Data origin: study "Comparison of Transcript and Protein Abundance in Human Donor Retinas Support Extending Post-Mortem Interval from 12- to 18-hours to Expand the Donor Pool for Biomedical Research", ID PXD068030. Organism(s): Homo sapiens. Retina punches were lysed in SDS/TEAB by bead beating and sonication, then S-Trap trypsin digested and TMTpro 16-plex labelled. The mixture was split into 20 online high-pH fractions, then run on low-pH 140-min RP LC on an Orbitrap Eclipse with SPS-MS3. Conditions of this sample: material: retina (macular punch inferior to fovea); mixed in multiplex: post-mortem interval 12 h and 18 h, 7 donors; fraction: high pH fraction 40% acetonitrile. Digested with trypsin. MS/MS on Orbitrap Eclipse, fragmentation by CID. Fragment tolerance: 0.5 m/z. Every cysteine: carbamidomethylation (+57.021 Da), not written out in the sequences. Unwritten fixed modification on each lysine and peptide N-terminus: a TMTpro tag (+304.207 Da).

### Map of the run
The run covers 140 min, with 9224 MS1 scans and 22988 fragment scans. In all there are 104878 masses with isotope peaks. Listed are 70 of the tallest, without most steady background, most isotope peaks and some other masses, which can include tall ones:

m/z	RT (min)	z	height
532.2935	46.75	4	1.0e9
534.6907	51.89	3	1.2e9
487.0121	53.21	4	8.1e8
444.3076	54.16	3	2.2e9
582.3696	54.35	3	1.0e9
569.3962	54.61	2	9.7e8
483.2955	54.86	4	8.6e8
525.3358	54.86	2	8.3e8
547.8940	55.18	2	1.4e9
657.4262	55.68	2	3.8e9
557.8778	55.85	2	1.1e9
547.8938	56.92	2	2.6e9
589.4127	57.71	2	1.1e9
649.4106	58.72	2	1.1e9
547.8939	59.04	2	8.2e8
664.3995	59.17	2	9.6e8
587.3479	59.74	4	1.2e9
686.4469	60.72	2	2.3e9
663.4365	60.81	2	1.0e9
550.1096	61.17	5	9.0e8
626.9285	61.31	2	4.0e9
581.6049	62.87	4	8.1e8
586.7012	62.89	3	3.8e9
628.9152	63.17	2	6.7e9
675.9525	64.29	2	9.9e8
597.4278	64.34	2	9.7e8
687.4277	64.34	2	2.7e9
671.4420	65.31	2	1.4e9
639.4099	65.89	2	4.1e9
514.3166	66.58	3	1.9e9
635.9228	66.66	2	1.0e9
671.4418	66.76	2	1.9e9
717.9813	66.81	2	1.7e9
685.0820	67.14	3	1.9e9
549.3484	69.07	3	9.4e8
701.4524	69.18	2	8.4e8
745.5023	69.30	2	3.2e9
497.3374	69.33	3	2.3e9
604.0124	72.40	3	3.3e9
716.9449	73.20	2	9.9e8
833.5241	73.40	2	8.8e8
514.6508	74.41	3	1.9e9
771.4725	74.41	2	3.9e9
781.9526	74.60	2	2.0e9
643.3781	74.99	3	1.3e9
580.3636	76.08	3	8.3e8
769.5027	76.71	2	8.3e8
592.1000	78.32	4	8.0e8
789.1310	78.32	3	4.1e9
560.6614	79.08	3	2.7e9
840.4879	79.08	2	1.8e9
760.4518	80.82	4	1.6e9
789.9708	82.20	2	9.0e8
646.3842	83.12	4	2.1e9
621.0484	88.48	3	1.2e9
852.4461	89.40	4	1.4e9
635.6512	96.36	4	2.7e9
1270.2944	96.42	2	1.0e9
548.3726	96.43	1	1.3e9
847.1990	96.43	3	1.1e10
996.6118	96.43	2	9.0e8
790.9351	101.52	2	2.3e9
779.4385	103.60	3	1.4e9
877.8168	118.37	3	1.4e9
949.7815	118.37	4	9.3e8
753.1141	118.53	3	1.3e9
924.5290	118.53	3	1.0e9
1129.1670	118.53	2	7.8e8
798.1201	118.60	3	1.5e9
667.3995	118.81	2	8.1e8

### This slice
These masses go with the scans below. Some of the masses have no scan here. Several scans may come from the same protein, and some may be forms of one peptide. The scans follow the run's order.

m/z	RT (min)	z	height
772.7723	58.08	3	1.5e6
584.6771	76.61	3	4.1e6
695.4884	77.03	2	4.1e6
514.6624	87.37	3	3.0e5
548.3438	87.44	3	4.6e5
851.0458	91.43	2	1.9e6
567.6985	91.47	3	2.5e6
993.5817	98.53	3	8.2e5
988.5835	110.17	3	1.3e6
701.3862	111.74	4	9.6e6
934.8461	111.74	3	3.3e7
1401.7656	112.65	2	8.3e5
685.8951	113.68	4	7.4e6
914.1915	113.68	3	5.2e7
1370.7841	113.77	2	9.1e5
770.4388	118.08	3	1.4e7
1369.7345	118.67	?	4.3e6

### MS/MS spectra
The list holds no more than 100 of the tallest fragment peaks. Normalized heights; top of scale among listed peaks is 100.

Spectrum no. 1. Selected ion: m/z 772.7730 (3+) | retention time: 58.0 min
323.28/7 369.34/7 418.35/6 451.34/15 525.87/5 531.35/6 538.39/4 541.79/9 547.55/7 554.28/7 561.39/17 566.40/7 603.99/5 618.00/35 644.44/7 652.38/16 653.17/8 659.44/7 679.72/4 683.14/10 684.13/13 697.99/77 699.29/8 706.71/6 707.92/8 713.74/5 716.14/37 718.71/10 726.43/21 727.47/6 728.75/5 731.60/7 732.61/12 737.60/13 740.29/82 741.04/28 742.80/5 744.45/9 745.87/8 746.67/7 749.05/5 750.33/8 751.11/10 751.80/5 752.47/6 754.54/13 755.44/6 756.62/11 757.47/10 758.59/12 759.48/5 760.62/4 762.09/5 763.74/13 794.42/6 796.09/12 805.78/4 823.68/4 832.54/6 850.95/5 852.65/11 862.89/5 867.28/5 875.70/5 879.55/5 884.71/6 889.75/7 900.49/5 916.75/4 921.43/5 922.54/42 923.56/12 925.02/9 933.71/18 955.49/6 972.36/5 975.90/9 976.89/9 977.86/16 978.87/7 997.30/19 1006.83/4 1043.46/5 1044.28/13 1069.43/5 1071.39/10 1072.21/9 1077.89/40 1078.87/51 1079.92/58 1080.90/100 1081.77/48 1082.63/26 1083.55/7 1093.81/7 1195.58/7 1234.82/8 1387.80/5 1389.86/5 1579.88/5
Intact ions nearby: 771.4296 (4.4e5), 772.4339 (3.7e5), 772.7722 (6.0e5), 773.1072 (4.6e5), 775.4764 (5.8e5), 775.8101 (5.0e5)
Fragment ions:
| m/z | ion |
|---|---|
| 451.34 | y1 |
| 566.40 | y2 |
| 726.43 | y3 |
| 922.54 | y5 |
| 541.79 | y6^2+ |
| 1195.58 | y7 |
| 1579.88 | y10 |
| 737.60 | b1 |
| 369.34 | b1^2+ |
| 561.39 | b4^2+ |
| 1234.82 | b5 |
| 618.00 | b5^2+ |
| 697.99 | b6^2+ |
| 796.09 | b8^2+ |
| 933.71 | b10^2+ |
| 727.47 | y3 13C |
| 923.56 | y5 13C |
Interpretation: KPTWICPVCDK (secure)
From: E3 SUMO-protein ligase PIAS2 (PIAS2, O75928)

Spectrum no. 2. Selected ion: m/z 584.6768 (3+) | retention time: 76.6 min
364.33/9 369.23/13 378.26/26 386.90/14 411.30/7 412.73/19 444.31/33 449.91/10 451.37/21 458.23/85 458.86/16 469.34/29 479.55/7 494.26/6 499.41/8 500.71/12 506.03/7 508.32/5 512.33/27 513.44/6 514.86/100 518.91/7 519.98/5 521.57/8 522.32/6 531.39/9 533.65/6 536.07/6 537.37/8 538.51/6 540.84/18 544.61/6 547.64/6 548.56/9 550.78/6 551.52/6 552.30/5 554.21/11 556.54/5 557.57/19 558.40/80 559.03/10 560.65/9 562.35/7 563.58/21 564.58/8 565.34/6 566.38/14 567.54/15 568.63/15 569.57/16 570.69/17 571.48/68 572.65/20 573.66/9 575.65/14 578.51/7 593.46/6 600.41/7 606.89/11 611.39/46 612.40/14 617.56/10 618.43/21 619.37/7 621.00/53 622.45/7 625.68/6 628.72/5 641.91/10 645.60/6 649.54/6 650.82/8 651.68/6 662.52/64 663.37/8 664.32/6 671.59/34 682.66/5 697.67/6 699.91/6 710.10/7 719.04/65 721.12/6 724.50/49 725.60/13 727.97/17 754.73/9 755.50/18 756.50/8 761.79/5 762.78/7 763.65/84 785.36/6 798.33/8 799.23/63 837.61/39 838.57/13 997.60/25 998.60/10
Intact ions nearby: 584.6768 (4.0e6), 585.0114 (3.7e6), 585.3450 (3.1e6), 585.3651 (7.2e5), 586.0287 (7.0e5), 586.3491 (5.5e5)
Fragment ions:
| m/z | ion |
|---|---|
| 411.30 | y4 |
| 512.33 | y5 |
| 724.50 | y7 |
| 837.61 | y8 |
| 997.60 | y9 |
| 499.41 | y9^2+ |
| 531.39 | b2 |
| 618.43 | b3 |
| 755.50 | b4 |
| 378.26 | b4^2+ |
| 458.23 | b5^2+ |
| 514.86 | b6^2+ |
| 571.48 | b7^2+ |
| 621.00 | b8^2+ |
| 671.59 | b9^2+ |
| 727.97 | b10^2+ |
| 763.65 | b11^2+ |
| 799.23 | b12^2+ |
| 600.41 | b3-18 |
| 662.52 | b9-18^2+ |
| 719.04 | b10-18^2+ |
| 611.39 | y6 or y11^2+ |
| 619.37 | b3 13C |
| 725.60 | y7 13C |
| 756.50 | b4 13C |
| 838.57 | y8 13C |
| 998.60 | y9 13C |
Interpretation: LLSHCLLVTLAAH (secure)
From: Hemoglobin subunit alpha (HBA1, P69905) (or a close relative)

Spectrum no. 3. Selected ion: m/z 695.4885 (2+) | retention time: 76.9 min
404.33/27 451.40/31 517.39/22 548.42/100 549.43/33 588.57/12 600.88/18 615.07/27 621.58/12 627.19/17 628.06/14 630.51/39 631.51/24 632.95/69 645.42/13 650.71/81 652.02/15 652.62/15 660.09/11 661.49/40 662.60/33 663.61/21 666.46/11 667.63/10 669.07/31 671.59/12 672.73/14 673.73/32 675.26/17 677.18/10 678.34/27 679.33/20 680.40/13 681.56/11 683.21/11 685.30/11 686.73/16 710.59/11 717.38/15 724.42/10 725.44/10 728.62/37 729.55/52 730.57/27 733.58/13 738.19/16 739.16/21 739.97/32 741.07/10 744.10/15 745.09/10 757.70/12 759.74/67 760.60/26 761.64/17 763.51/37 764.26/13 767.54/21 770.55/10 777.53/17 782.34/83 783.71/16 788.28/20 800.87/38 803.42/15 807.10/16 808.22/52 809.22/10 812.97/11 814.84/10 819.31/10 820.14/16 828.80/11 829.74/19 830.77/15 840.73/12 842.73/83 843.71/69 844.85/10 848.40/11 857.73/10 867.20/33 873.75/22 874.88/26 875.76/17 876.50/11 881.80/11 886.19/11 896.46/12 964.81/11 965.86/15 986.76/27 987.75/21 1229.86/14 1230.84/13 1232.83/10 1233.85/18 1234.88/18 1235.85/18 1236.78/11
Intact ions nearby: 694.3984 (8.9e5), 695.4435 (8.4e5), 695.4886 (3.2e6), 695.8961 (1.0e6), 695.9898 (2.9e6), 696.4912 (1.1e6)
Fragment ions:
| m/z | ion |
|---|---|
| 451.40 | y1 |
| 548.42 | y2 |
| 661.49 | y3 |
| 760.60 | y4 |
| 873.75 | y5 |
| 986.76 | y6 |
| 404.33 | b1 |
| 517.39 | b2 |
| 630.51 | b3 |
| 729.55 | b4 |
| 842.73 | b5 |
| 686.73 | parent-18^2+ |
| 549.43 | y2 13C |
| 730.57 | b4 13C |
| 761.64 | y4 13C |
| 987.75 | y6 13C |
Interpretation: VLLVLPK (secure)
From: SLIT-ROBO Rho GTPase-activating protein 2 (SRGAP2, O75044)

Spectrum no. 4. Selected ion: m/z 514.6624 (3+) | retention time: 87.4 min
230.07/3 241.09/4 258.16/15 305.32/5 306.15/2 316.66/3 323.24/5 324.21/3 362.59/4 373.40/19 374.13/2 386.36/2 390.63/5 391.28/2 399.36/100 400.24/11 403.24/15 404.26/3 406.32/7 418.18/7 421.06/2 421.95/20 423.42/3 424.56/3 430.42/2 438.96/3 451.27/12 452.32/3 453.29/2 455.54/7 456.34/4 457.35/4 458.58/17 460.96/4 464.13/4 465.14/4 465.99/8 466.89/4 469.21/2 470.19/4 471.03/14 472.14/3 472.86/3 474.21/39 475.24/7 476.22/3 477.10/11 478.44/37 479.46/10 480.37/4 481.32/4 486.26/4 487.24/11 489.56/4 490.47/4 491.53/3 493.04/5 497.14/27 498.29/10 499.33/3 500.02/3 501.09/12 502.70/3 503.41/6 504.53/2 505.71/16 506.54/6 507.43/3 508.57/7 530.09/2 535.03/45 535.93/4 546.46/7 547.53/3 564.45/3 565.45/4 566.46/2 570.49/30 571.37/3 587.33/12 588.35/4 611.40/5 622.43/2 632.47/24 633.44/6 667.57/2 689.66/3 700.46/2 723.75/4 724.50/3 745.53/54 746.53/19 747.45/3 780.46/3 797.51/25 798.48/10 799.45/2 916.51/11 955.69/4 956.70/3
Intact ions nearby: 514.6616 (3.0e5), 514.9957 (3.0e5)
Fragment ions:
| m/z | ion |
|---|---|
| 403.24 | y3 |
| 474.21 | y4 |
| 587.33 | y5 |
| 700.46 | y6 |
| 797.51 | y7 |
| 399.36 | y7^2+ |
| 632.47 | b3 |
| 745.53 | b4 |
| 373.40 | b4^2+ |
| 421.95 | b5^2+ |
| 955.69 | b6 |
| 478.44 | b6^2+ |
| 535.03 | b7^2+ |
| 570.49 | b8^2+ |
| 404.26 | y3 13C |
| 475.24 | y4 13C |
| 588.35 | y5 13C |
| 633.44 | b3 13C |
| 746.53 | b4 13C |
| 798.48 | y7 13C |
| 956.70 | b6 13C |
Interpretation: LTLLPLLANNR (secure)
From: S-arrestin (SAG, P10523)

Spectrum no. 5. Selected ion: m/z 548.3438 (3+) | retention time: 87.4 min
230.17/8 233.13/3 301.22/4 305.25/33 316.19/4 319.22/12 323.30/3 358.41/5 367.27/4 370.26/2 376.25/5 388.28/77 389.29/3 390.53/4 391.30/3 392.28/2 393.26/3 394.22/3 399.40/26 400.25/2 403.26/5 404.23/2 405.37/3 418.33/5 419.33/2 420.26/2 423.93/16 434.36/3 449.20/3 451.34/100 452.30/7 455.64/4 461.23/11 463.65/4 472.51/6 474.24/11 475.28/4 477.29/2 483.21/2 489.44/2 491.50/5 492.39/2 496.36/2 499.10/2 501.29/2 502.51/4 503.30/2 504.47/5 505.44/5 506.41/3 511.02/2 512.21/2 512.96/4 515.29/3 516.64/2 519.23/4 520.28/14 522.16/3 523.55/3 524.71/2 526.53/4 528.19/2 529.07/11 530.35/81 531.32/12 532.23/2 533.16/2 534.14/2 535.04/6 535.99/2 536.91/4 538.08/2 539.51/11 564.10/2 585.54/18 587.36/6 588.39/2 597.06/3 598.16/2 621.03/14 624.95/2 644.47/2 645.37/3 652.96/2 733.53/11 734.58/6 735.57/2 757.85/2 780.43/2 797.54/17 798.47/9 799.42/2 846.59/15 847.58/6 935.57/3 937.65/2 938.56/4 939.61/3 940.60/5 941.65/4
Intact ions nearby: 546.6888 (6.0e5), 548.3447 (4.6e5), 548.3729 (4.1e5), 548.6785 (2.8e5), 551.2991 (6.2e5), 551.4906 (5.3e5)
Against scan 4, this peptide measures about 101.04 Da heavier. Recurring here: that scan's y3, y4, y5, y7 and y7^2+. Shifted by that mass, divided by the ion's charge: that scan's b3 to 733.53 (b4 here), b4 to 846.59 (b5 here), b4^2+ to 423.93 (b5^2+ here), b6^2+ to 529.07 (b7^2+ here), b7^2+ to 585.54 (b8^2+ here).
Fragment ions:
| m/z | ion |
|---|---|
| 403.26 | y3 |
| 474.24 | y4 |
| 587.36 | y5 |
| 797.54 | y7 |
| 399.40 | y7^2+ |
| 733.53 | b4 |
| 846.59 | b5 |
| 423.93 | b5^2+ |
| 529.07 | b7^2+ |
| 585.54 | b8^2+ |
| 621.03 | b9^2+ |
| 475.28 | y4 13C |
| 588.39 | y5 13C |
| 734.58 | b4 13C |
| 798.47 | y7 13C |
| 847.58 | b5 13C |
Interpretation: TLTLLPLLANNR (probable)
From: S-arrestin (SAG, P10523)

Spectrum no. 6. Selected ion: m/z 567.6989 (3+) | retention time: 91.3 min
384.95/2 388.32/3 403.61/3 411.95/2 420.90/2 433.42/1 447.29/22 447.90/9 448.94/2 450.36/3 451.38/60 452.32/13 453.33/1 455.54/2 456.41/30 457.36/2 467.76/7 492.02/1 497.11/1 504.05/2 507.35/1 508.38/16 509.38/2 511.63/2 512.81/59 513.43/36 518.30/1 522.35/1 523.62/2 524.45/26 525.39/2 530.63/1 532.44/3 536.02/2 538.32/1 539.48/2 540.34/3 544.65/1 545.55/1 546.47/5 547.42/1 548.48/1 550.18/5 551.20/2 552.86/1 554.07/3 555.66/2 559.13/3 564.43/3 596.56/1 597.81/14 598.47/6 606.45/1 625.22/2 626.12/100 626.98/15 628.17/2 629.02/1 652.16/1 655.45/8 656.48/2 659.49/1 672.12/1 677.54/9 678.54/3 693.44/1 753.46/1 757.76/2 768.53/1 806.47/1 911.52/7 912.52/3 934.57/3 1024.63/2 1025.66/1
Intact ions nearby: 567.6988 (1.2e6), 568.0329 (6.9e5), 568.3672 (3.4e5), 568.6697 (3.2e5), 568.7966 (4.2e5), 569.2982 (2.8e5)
Fragment ions:
| m/z | ion |
|---|---|
| 451.38 | y1 |
| 564.43 | y2 |
| 677.54 | y3 |
| 655.45 | y9^2+ |
| 911.52 | b6 |
| 456.41 | b6^2+ |
| 1024.63 | b7 |
| 512.81 | b7^2+ |
| 626.12 | b9^2+ |
| 546.47 | y2-18 |
| 447.29 | b6-18^2+ |
| 452.32 | y1 13C |
| 547.42 | y2-18 13C |
| 678.54 | y3 13C |
| 912.52 | b6 13C |
| 1025.66 | b7 13C |
Interpretation: STLFSALLIK (probable)
From: X-ray repair cross-complementing protein 6 (XRCC6, P12956)

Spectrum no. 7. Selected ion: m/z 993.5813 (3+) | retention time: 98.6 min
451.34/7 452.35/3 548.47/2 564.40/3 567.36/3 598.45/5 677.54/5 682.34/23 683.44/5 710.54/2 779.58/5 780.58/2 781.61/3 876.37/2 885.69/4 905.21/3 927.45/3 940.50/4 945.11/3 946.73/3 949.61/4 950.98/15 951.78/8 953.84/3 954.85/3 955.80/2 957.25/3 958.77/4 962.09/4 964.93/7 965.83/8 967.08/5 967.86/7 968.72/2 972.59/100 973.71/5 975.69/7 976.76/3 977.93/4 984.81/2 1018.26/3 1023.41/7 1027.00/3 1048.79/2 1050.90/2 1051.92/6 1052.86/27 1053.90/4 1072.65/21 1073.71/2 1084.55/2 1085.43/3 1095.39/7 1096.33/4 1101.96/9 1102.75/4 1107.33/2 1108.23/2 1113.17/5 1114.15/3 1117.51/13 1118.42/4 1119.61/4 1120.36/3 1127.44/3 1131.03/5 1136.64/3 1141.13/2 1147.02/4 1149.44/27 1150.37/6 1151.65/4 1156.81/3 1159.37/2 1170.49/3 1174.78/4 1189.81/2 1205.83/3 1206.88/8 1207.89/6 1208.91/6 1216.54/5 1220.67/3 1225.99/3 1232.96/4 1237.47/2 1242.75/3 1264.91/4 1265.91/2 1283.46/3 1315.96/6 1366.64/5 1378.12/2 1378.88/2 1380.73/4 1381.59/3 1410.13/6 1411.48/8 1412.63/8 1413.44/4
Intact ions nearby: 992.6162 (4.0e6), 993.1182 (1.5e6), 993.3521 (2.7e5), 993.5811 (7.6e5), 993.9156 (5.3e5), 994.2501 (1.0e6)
Fragment ions:
| m/z | ion |
|---|---|
| 451.34 | y1 |
| 564.40 | y2 |
| 1072.65 | y13^2+ |
| 1149.44 | y15^2+ |
| 1206.88 | y16^2+ |
| 567.36 | b2 |
| 682.34 | b3 |
| 949.61 | b6 |
| 1101.96 | b14^2+ |
| 683.44 | b3 13C |
Interpretation: FDDPGLM(+15.99)LM(+15.99)GFKPLVLLK (secure)
From: X-ray repair cross-complementing protein 6 (XRCC6, P12956)

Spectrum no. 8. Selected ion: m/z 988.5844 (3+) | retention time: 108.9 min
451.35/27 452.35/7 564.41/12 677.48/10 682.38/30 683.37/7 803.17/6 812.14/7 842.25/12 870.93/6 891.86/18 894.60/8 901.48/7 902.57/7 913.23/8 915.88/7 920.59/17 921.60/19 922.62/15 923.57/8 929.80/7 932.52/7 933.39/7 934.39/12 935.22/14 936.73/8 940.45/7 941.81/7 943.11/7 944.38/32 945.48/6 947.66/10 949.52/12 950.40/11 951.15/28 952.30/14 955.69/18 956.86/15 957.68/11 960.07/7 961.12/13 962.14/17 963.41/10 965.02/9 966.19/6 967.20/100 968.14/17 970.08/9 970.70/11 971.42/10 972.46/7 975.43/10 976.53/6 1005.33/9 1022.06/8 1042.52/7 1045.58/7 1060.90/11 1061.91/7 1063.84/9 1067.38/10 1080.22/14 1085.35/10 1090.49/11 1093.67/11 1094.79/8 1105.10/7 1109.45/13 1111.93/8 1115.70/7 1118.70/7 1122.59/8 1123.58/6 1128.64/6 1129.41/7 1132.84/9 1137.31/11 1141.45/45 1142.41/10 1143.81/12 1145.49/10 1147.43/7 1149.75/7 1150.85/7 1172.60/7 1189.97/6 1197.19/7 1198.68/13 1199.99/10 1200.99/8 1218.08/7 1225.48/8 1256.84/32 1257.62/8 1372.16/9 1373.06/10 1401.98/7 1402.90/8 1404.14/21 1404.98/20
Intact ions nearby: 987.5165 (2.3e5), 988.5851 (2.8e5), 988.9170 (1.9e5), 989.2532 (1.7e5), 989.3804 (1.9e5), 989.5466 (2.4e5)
Fragment ions:
| m/z | ion |
|---|---|
| 451.35 | y1 |
| 564.41 | y2 |
| 677.48 | y3 |
| 812.14 | y9^2+ |
| 1141.45 | y15^2+ |
| 1198.68 | y16^2+ |
| 682.38 | b3 |
| 949.52 | b6 |
| 1143.81 | b15^2+ |
| 1401.98 | y7-17 |
| 1085.35 | b14-18^2+ |
| 683.37 | b3 13C |
Interpretation: FDDPGLMLM(+15.99)GFKPLVLLK picked at isotope +1 (favoured) or FDDPGLM(+15.99)LMGFKPLVLLK picked at isotope +1 (outside chance)
From: X-ray repair cross-complementing protein 6 (XRCC6, P12956)

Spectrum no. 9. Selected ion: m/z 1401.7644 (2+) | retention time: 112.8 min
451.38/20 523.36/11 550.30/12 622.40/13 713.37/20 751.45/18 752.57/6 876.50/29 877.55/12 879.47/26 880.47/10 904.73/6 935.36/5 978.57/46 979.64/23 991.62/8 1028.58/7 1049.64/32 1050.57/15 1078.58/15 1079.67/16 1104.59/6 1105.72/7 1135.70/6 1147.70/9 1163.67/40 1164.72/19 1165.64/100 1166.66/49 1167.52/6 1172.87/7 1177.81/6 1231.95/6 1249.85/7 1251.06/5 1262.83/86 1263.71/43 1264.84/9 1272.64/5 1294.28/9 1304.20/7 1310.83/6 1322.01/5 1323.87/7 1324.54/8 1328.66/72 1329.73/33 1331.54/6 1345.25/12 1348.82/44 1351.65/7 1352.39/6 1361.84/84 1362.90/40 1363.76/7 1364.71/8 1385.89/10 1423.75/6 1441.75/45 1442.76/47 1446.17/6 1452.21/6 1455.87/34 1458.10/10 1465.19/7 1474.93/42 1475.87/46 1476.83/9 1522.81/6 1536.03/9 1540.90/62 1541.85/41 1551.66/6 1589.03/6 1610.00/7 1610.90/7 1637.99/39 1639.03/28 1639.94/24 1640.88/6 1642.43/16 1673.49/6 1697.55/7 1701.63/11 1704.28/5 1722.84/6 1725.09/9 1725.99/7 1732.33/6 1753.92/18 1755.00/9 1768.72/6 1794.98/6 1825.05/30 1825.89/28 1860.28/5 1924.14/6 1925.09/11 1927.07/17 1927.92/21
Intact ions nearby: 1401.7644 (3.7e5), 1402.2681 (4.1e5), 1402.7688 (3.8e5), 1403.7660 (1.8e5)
Fragment ions:
| m/z | ion |
|---|---|
| 451.38 | y1 |
| 550.30 | y2 |
| 713.37 | y3 |
| 876.50 | y4 |
| 991.62 | y5 |
| 1078.58 | y6 |
| 1165.64 | y7 |
| 1328.66 | y8 |
| 1441.75 | y9 |
| 1540.90 | y10 |
| 1639.94 | y11 |
| 1753.92 | y12 |
| 1825.05 | y13 |
| 1924.14 | y14 |
| 523.36 | b2 |
| 622.40 | b3 |
| 751.45 | b4 |
| 879.47 | b5 |
| 978.57 | b6 |
| 1049.64 | b7 |
| 1163.67 | b8 |
| 1262.83 | b9 |
| 1361.84 | b10 |
| 1474.93 | b11 |
| 1637.99 | b12 |
| 1725.09 | b13 |
| 1927.07 | b15 |
| 1147.70 | y7-18 |
| 1310.83 | y8-18 |
| 1423.75 | y9-18 |
| 1522.81 | y10-18 |
| 1794.98 | b14-17 |
| 1135.70 | a8 |
| 1610.00 | a12 |
| 752.57 | b4 13C |
| 880.47 | b5 13C |
| 979.64 | b6 13C |
| 1050.57 | b7 13C |
| 1164.72 | b8 13C |
| 1166.66 | y7 13C |
| 1263.71 | b9 13C |
| 1329.73 | y8 13C |
| 1362.90 | b10 13C |
| 1442.76 | y9 13C |
| 1475.87 | b11 13C |
| 1541.85 | y10 13C |
| 1639.03 | b12 13C |
| 1640.88 | y11 13C |
| 1725.99 | b13 13C |
| 1755.00 | y12 13C |
| 1825.89 | y13 13C |
| 1927.92 | b15 13C |
Interpretation: AFVEQVANVVLYSSDYYVK (secure)
From: S-arrestin (SAG, P10523)

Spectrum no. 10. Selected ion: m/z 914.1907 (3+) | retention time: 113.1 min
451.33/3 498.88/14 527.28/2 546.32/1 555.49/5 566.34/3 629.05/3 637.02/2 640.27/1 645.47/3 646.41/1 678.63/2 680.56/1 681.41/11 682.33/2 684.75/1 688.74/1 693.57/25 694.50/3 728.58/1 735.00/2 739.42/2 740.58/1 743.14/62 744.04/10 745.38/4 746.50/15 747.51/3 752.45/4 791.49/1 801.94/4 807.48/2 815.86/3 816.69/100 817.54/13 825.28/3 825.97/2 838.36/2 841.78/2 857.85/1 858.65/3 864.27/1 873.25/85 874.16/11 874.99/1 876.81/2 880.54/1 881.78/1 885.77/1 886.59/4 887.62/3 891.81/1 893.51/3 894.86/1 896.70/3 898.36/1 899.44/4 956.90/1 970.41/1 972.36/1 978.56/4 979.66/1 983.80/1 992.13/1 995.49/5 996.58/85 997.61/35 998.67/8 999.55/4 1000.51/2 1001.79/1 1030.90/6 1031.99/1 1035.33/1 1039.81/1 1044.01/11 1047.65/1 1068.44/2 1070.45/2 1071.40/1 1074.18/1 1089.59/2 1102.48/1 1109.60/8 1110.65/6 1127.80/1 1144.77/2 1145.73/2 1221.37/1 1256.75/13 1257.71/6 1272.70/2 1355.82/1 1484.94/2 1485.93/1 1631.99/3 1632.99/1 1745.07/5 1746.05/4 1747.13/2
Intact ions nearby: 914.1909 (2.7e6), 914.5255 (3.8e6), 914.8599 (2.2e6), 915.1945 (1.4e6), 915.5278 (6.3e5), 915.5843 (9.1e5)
Fragment ions:
| m/z | ion |
|---|---|
| 451.33 | y1 |
| 566.34 | y2 |
| 681.41 | y3 |
| 752.45 | y4 |
| 899.44 | y5 |
| 996.58 | y6 |
| 498.88 | y6^2+ |
| 1109.60 | y7 |
| 555.49 | y7^2+ |
| 1256.75 | y8 |
| 629.05 | y8^2+ |
| 645.47 | b3 |
| 746.50 | b4 |
| 637.02 | b9^2+ |
| 693.57 | b10^2+ |
| 743.14 | b11^2+ |
| 1631.99 | b12 |
| 816.69 | b12^2+ |
| 1745.07 | b13 |
| 873.25 | b13^2+ |
| 1030.90 | b16^2+ |
| 978.56 | y6-18 |
| 682.33 | y3 13C |
| 747.51 | b4 13C |
| 979.66 | y6-18 13C |
| 1110.65 | y7 13C |
| 1257.71 | y8 13C |
| 1632.99 | b12 13C |
| 1746.05 | b13 13C |
Interpretation: IQVTPPGFQLVFLPFADDK (secure)
From: X-ray repair cross-complementing protein 6 (XRCC6, P12956)

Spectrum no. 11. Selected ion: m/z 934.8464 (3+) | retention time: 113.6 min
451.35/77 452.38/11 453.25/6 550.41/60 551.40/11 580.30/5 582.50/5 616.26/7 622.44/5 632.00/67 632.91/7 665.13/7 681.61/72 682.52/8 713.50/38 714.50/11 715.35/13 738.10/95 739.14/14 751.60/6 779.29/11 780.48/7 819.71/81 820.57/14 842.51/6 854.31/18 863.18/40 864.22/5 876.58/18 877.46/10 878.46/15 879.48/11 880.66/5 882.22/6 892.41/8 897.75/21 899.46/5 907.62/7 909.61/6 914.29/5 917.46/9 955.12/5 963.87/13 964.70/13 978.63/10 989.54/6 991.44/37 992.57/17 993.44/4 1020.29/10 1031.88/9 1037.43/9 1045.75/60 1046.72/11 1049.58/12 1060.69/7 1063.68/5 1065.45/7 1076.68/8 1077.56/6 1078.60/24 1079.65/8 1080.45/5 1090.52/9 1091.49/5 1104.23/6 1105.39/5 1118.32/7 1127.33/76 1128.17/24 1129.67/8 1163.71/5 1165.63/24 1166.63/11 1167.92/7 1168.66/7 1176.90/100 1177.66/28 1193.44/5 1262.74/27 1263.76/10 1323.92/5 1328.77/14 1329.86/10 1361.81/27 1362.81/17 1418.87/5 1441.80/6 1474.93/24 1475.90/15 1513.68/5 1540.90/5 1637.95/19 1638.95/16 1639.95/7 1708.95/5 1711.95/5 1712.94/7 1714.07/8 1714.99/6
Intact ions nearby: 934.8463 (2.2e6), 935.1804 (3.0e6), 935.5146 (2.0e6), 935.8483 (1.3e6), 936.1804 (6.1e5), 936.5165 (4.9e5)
The same neutral mass as scan 9, at another charge. Shared peaks include that scan's y3, y4, y5, y6, y7, y8, y9 and y10.
Fragment ions:
| m/z | ion |
|---|---|
| 451.35 | y1 |
| 550.41 | y2 |
| 713.50 | y3 |
| 876.58 | y4 |
| 991.44 | y5 |
| 1078.60 | y6 |
| 1165.63 | y7 |
| 1328.77 | y8 |
| 1441.80 | y9 |
| 1540.90 | y10 |
| 622.44 | b3 |
| 751.60 | b4 |
| 978.63 | b6 |
| 1049.58 | b7 |
| 1163.71 | b8 |
| 1262.74 | b9 |
| 632.00 | b9^2+ |
| 1361.81 | b10 |
| 681.61 | b10^2+ |
| 1474.93 | b11 |
| 738.10 | b11^2+ |
| 1637.95 | b12 |
| 819.71 | b12^2+ |
| 863.18 | b13^2+ |
| 1045.75 | b16^2+ |
| 1127.33 | b17^2+ |
| 1176.90 | b18^2+ |
| 1060.69 | y6-18 |
| 897.75 | b14-18^2+ |
| 955.12 | b15-18^2+ |
| 452.38 | y1 13C |
| 551.40 | y2 13C |
| 714.50 | y3 13C |
| 992.57 | y5 13C |
| 1079.65 | y6 13C |
| 1166.63 | y7 13C |
| 1263.76 | b9 13C |
| 1329.86 | y8 13C |
| 1362.81 | b10 13C |
| 1475.90 | b11 13C |
| 1638.95 | b12 13C |
Interpretation: AFVEQVANVVLYSSDYYVK (secure)
From: S-arrestin (SAG, P10523)

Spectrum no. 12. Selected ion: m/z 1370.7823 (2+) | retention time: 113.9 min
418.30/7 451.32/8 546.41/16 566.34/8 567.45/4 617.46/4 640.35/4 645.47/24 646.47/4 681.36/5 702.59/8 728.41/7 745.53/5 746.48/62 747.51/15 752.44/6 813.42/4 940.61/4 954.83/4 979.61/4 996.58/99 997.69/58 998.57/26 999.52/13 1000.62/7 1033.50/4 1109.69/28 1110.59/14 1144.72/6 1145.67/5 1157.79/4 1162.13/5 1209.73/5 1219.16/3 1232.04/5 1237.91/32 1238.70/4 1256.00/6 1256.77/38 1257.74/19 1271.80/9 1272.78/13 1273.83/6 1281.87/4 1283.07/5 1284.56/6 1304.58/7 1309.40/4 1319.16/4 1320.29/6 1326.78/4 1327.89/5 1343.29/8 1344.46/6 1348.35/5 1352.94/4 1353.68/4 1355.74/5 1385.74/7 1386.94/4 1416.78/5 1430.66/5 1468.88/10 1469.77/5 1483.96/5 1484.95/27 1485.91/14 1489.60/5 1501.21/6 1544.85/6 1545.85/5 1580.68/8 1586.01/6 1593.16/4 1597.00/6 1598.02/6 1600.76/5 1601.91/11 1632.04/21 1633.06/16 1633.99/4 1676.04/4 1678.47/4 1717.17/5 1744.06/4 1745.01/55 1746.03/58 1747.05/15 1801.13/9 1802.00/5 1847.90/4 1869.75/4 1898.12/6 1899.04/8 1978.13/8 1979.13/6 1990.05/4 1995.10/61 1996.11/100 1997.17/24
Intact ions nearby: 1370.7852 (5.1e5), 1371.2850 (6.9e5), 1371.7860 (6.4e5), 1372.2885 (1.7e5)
The same neutral mass as scan 10, at another charge. Recurring here: that scan's b13, y1, y2, y3, y4, y6, y7 and y8.
Fragment ions:
| m/z | ion |
|---|---|
| 451.32 | y1 |
| 566.34 | y2 |
| 681.36 | y3 |
| 752.44 | y4 |
| 996.58 | y6 |
| 1109.69 | y7 |
| 1256.77 | y8 |
| 1355.74 | y9 |
| 1468.88 | y10 |
| 1597.00 | y11 |
| 1744.06 | y12 |
| 1801.13 | y13 |
| 1898.12 | y14 |
| 1995.10 | y15 |
| 418.30 | b1 |
| 546.41 | b2 |
| 645.47 | b3 |
| 746.48 | b4 |
| 940.61 | b6 |
| 1144.72 | b8 |
| 1272.78 | b9 |
| 1385.74 | b10 |
| 1484.95 | b11 |
| 1632.04 | b12 |
| 1745.01 | b13 |
| 1978.13 | y15-17 |
| 617.46 | a3 |
| 567.45 | y2 13C |
| 646.47 | b3 13C |
| 747.51 | b4 13C |
| 1110.59 | y7 13C |
| 1145.67 | b8 13C |
| 1257.74 | y8 13C |
| 1273.83 | b9 13C |
| 1469.77 | y10 13C |
| 1485.91 | b11 13C |
| 1598.02 | y11 13C |
| 1633.06 | b12 13C |
| 1746.03 | b13 13C |
| 1802.00 | y13 13C |
| 1899.04 | y14 13C |
| 1979.13 | y15-17 13C |
Interpretation: IQVTPPGFQLVFLPFADDK (secure)
From: X-ray repair cross-complementing protein 6 (XRCC6, P12956)

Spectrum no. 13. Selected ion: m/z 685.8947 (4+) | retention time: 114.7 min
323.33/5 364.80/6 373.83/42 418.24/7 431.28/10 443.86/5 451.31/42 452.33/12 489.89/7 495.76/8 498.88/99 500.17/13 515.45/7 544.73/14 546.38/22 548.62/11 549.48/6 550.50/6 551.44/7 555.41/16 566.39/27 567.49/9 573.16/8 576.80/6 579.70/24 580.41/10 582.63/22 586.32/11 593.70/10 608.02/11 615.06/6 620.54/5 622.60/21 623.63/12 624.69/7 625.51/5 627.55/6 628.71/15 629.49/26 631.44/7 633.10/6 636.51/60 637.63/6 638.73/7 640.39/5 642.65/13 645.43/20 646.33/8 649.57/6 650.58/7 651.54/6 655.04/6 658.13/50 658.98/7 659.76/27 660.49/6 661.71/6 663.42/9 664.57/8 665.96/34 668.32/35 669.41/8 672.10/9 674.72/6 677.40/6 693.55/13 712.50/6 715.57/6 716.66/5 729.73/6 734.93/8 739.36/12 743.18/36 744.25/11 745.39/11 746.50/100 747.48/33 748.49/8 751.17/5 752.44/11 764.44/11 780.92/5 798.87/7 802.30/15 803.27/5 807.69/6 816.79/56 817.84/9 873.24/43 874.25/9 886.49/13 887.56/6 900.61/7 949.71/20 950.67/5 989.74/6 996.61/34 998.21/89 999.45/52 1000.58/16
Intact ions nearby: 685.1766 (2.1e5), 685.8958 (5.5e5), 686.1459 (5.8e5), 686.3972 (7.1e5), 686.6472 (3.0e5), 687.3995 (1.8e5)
The same neutral mass as scan 12, in a different charge state. The peaks in common include scan 12's b1, b2, b3, b4, y1, y2, y4 and y6.
Fragment ions:
| m/z | ion |
|---|---|
| 451.31 | y1 |
| 566.39 | y2 |
| 752.44 | y4 |
| 996.61 | y6 |
| 498.88 | y6^2+ |
| 555.41 | y7^2+ |
| 734.93 | y10^2+ |
| 949.71 | y14^2+ |
| 998.21 | y15^2+ |
| 418.24 | b1 |
| 546.38 | b2 |
| 645.43 | b3 |
| 746.50 | b4 |
| 693.55 | b10^2+ |
| 743.18 | b11^2+ |
| 816.79 | b12^2+ |
| 873.24 | b13^2+ |
| 663.42 | y3-18 |
| 452.33 | y1 13C |
| 567.49 | y2 13C |
| 646.33 | b3 13C |
| 747.48 | b4 13C |
Interpretation: IQVTPPGFQLVFLPFADDK (secure)
From: X-ray repair cross-complementing protein 6 (XRCC6, P12956)

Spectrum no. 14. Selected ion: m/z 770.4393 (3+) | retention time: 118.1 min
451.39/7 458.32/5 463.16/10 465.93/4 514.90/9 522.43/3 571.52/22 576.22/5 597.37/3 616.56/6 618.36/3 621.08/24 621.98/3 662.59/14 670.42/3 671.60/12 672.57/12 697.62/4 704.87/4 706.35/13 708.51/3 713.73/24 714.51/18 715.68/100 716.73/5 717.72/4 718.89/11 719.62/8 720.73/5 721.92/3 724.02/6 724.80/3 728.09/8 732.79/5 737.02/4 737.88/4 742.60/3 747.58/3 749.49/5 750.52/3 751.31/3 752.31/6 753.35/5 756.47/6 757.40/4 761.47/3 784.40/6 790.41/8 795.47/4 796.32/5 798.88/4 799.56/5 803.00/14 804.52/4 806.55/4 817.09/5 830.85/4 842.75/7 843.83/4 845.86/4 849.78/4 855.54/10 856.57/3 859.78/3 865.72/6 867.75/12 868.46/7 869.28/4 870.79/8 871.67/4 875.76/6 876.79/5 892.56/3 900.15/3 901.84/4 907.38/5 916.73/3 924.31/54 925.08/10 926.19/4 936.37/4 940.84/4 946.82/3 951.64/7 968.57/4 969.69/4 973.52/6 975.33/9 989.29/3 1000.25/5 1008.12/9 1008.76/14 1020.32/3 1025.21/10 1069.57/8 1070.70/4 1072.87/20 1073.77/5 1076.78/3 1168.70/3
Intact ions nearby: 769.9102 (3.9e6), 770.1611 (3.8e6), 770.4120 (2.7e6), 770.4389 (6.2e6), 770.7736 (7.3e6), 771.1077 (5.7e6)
Against scan 2, the neutral mass is about 557.29 Da heavier. The peaks in common include that scan's b3, b6^2+, b7^2+, b8^2+, b9^2+ and b10^2+. Shifted by that mass: that scan's y4 to 968.57 (y9 here), y5 to 1069.57 (y10 here).
Fragment ions:
| m/z | ion |
|---|---|
| 463.16 | y4 |
| 784.40 | y7 |
| 855.54 | y8 |
| 968.57 | y9 |
| 1069.57 | y10 |
| 1168.70 | y11 |
| 618.36 | b3 |
| 514.90 | b6^2+ |
| 571.52 | b7^2+ |
| 621.08 | b8^2+ |
| 671.60 | b9^2+ |
| 728.09 | b10^2+ |
| 867.75 | b13^2+ |
| 924.31 | b14^2+ |
| 1008.12 | b16^2+ |
| 1072.87 | b17^2+ |
| 715.68 | b17^3+ |
| 662.59 | b9-18^2+ |
| 718.89 | b10-18^2+ |
| 856.57 | y8 13C |
| 1070.70 | y10 13C |
Interpretation: LLSHCLLVTLAAHLPAEF (secure)
From: Hemoglobin subunit alpha (HBA1, P69905) (or a close relative)

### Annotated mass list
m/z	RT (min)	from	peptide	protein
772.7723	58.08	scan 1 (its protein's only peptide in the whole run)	KPTWICPVCDK	PIAS2 (rests on one peptide)
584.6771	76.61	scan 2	LLSHCLLVTLAAH	HBA1 (or a close relative)
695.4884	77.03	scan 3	VLLVLPK	SRGAP2
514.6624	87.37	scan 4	LTLLPLLANNR	SAG
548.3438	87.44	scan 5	TLTLLPLLANNR	SAG
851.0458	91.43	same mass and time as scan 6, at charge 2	STLFSALLIK	XRCC6
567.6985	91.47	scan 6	STLFSALLIK	XRCC6
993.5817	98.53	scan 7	FDDPGLM(+15.99)LM(+15.99)GFKPLVLLK	XRCC6
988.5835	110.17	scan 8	FDDPGLMLM(+15.99)GFKPLVLLK picked at isotope +1 (site uncertain)	XRCC6
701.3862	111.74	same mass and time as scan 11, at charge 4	AFVEQVANVVLYSSDYYVK	SAG
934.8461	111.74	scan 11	AFVEQVANVVLYSSDYYVK	SAG
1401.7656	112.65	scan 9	AFVEQVANVVLYSSDYYVK	SAG
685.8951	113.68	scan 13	IQVTPPGFQLVFLPFADDK	XRCC6
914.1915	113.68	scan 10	IQVTPPGFQLVFLPFADDK	XRCC6
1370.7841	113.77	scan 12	IQVTPPGFQLVFLPFADDK	XRCC6
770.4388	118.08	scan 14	LLSHCLLVTLAAHLPAEF	HBA1 (or a close relative)
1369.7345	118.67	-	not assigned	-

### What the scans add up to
- Scans 2 and 14: 2 peptides of Hemoglobin subunit alpha (HBA1, P69905). These scans cover residues 101-118 of its 142 residues.
- Scans 4, 5, 9 and 11: 3 peptides of S-arrestin (SAG, P10523). These scans cover residues 243-261 and 281-292 of its 405 residues.
- Scans 6, 7, 8, 10, 12 and 13: 3 peptides of X-ray repair cross-complementing protein 6 (XRCC6, P12956). These scans cover residues 340-357, 379-388 and 425-443 of its 609 residues.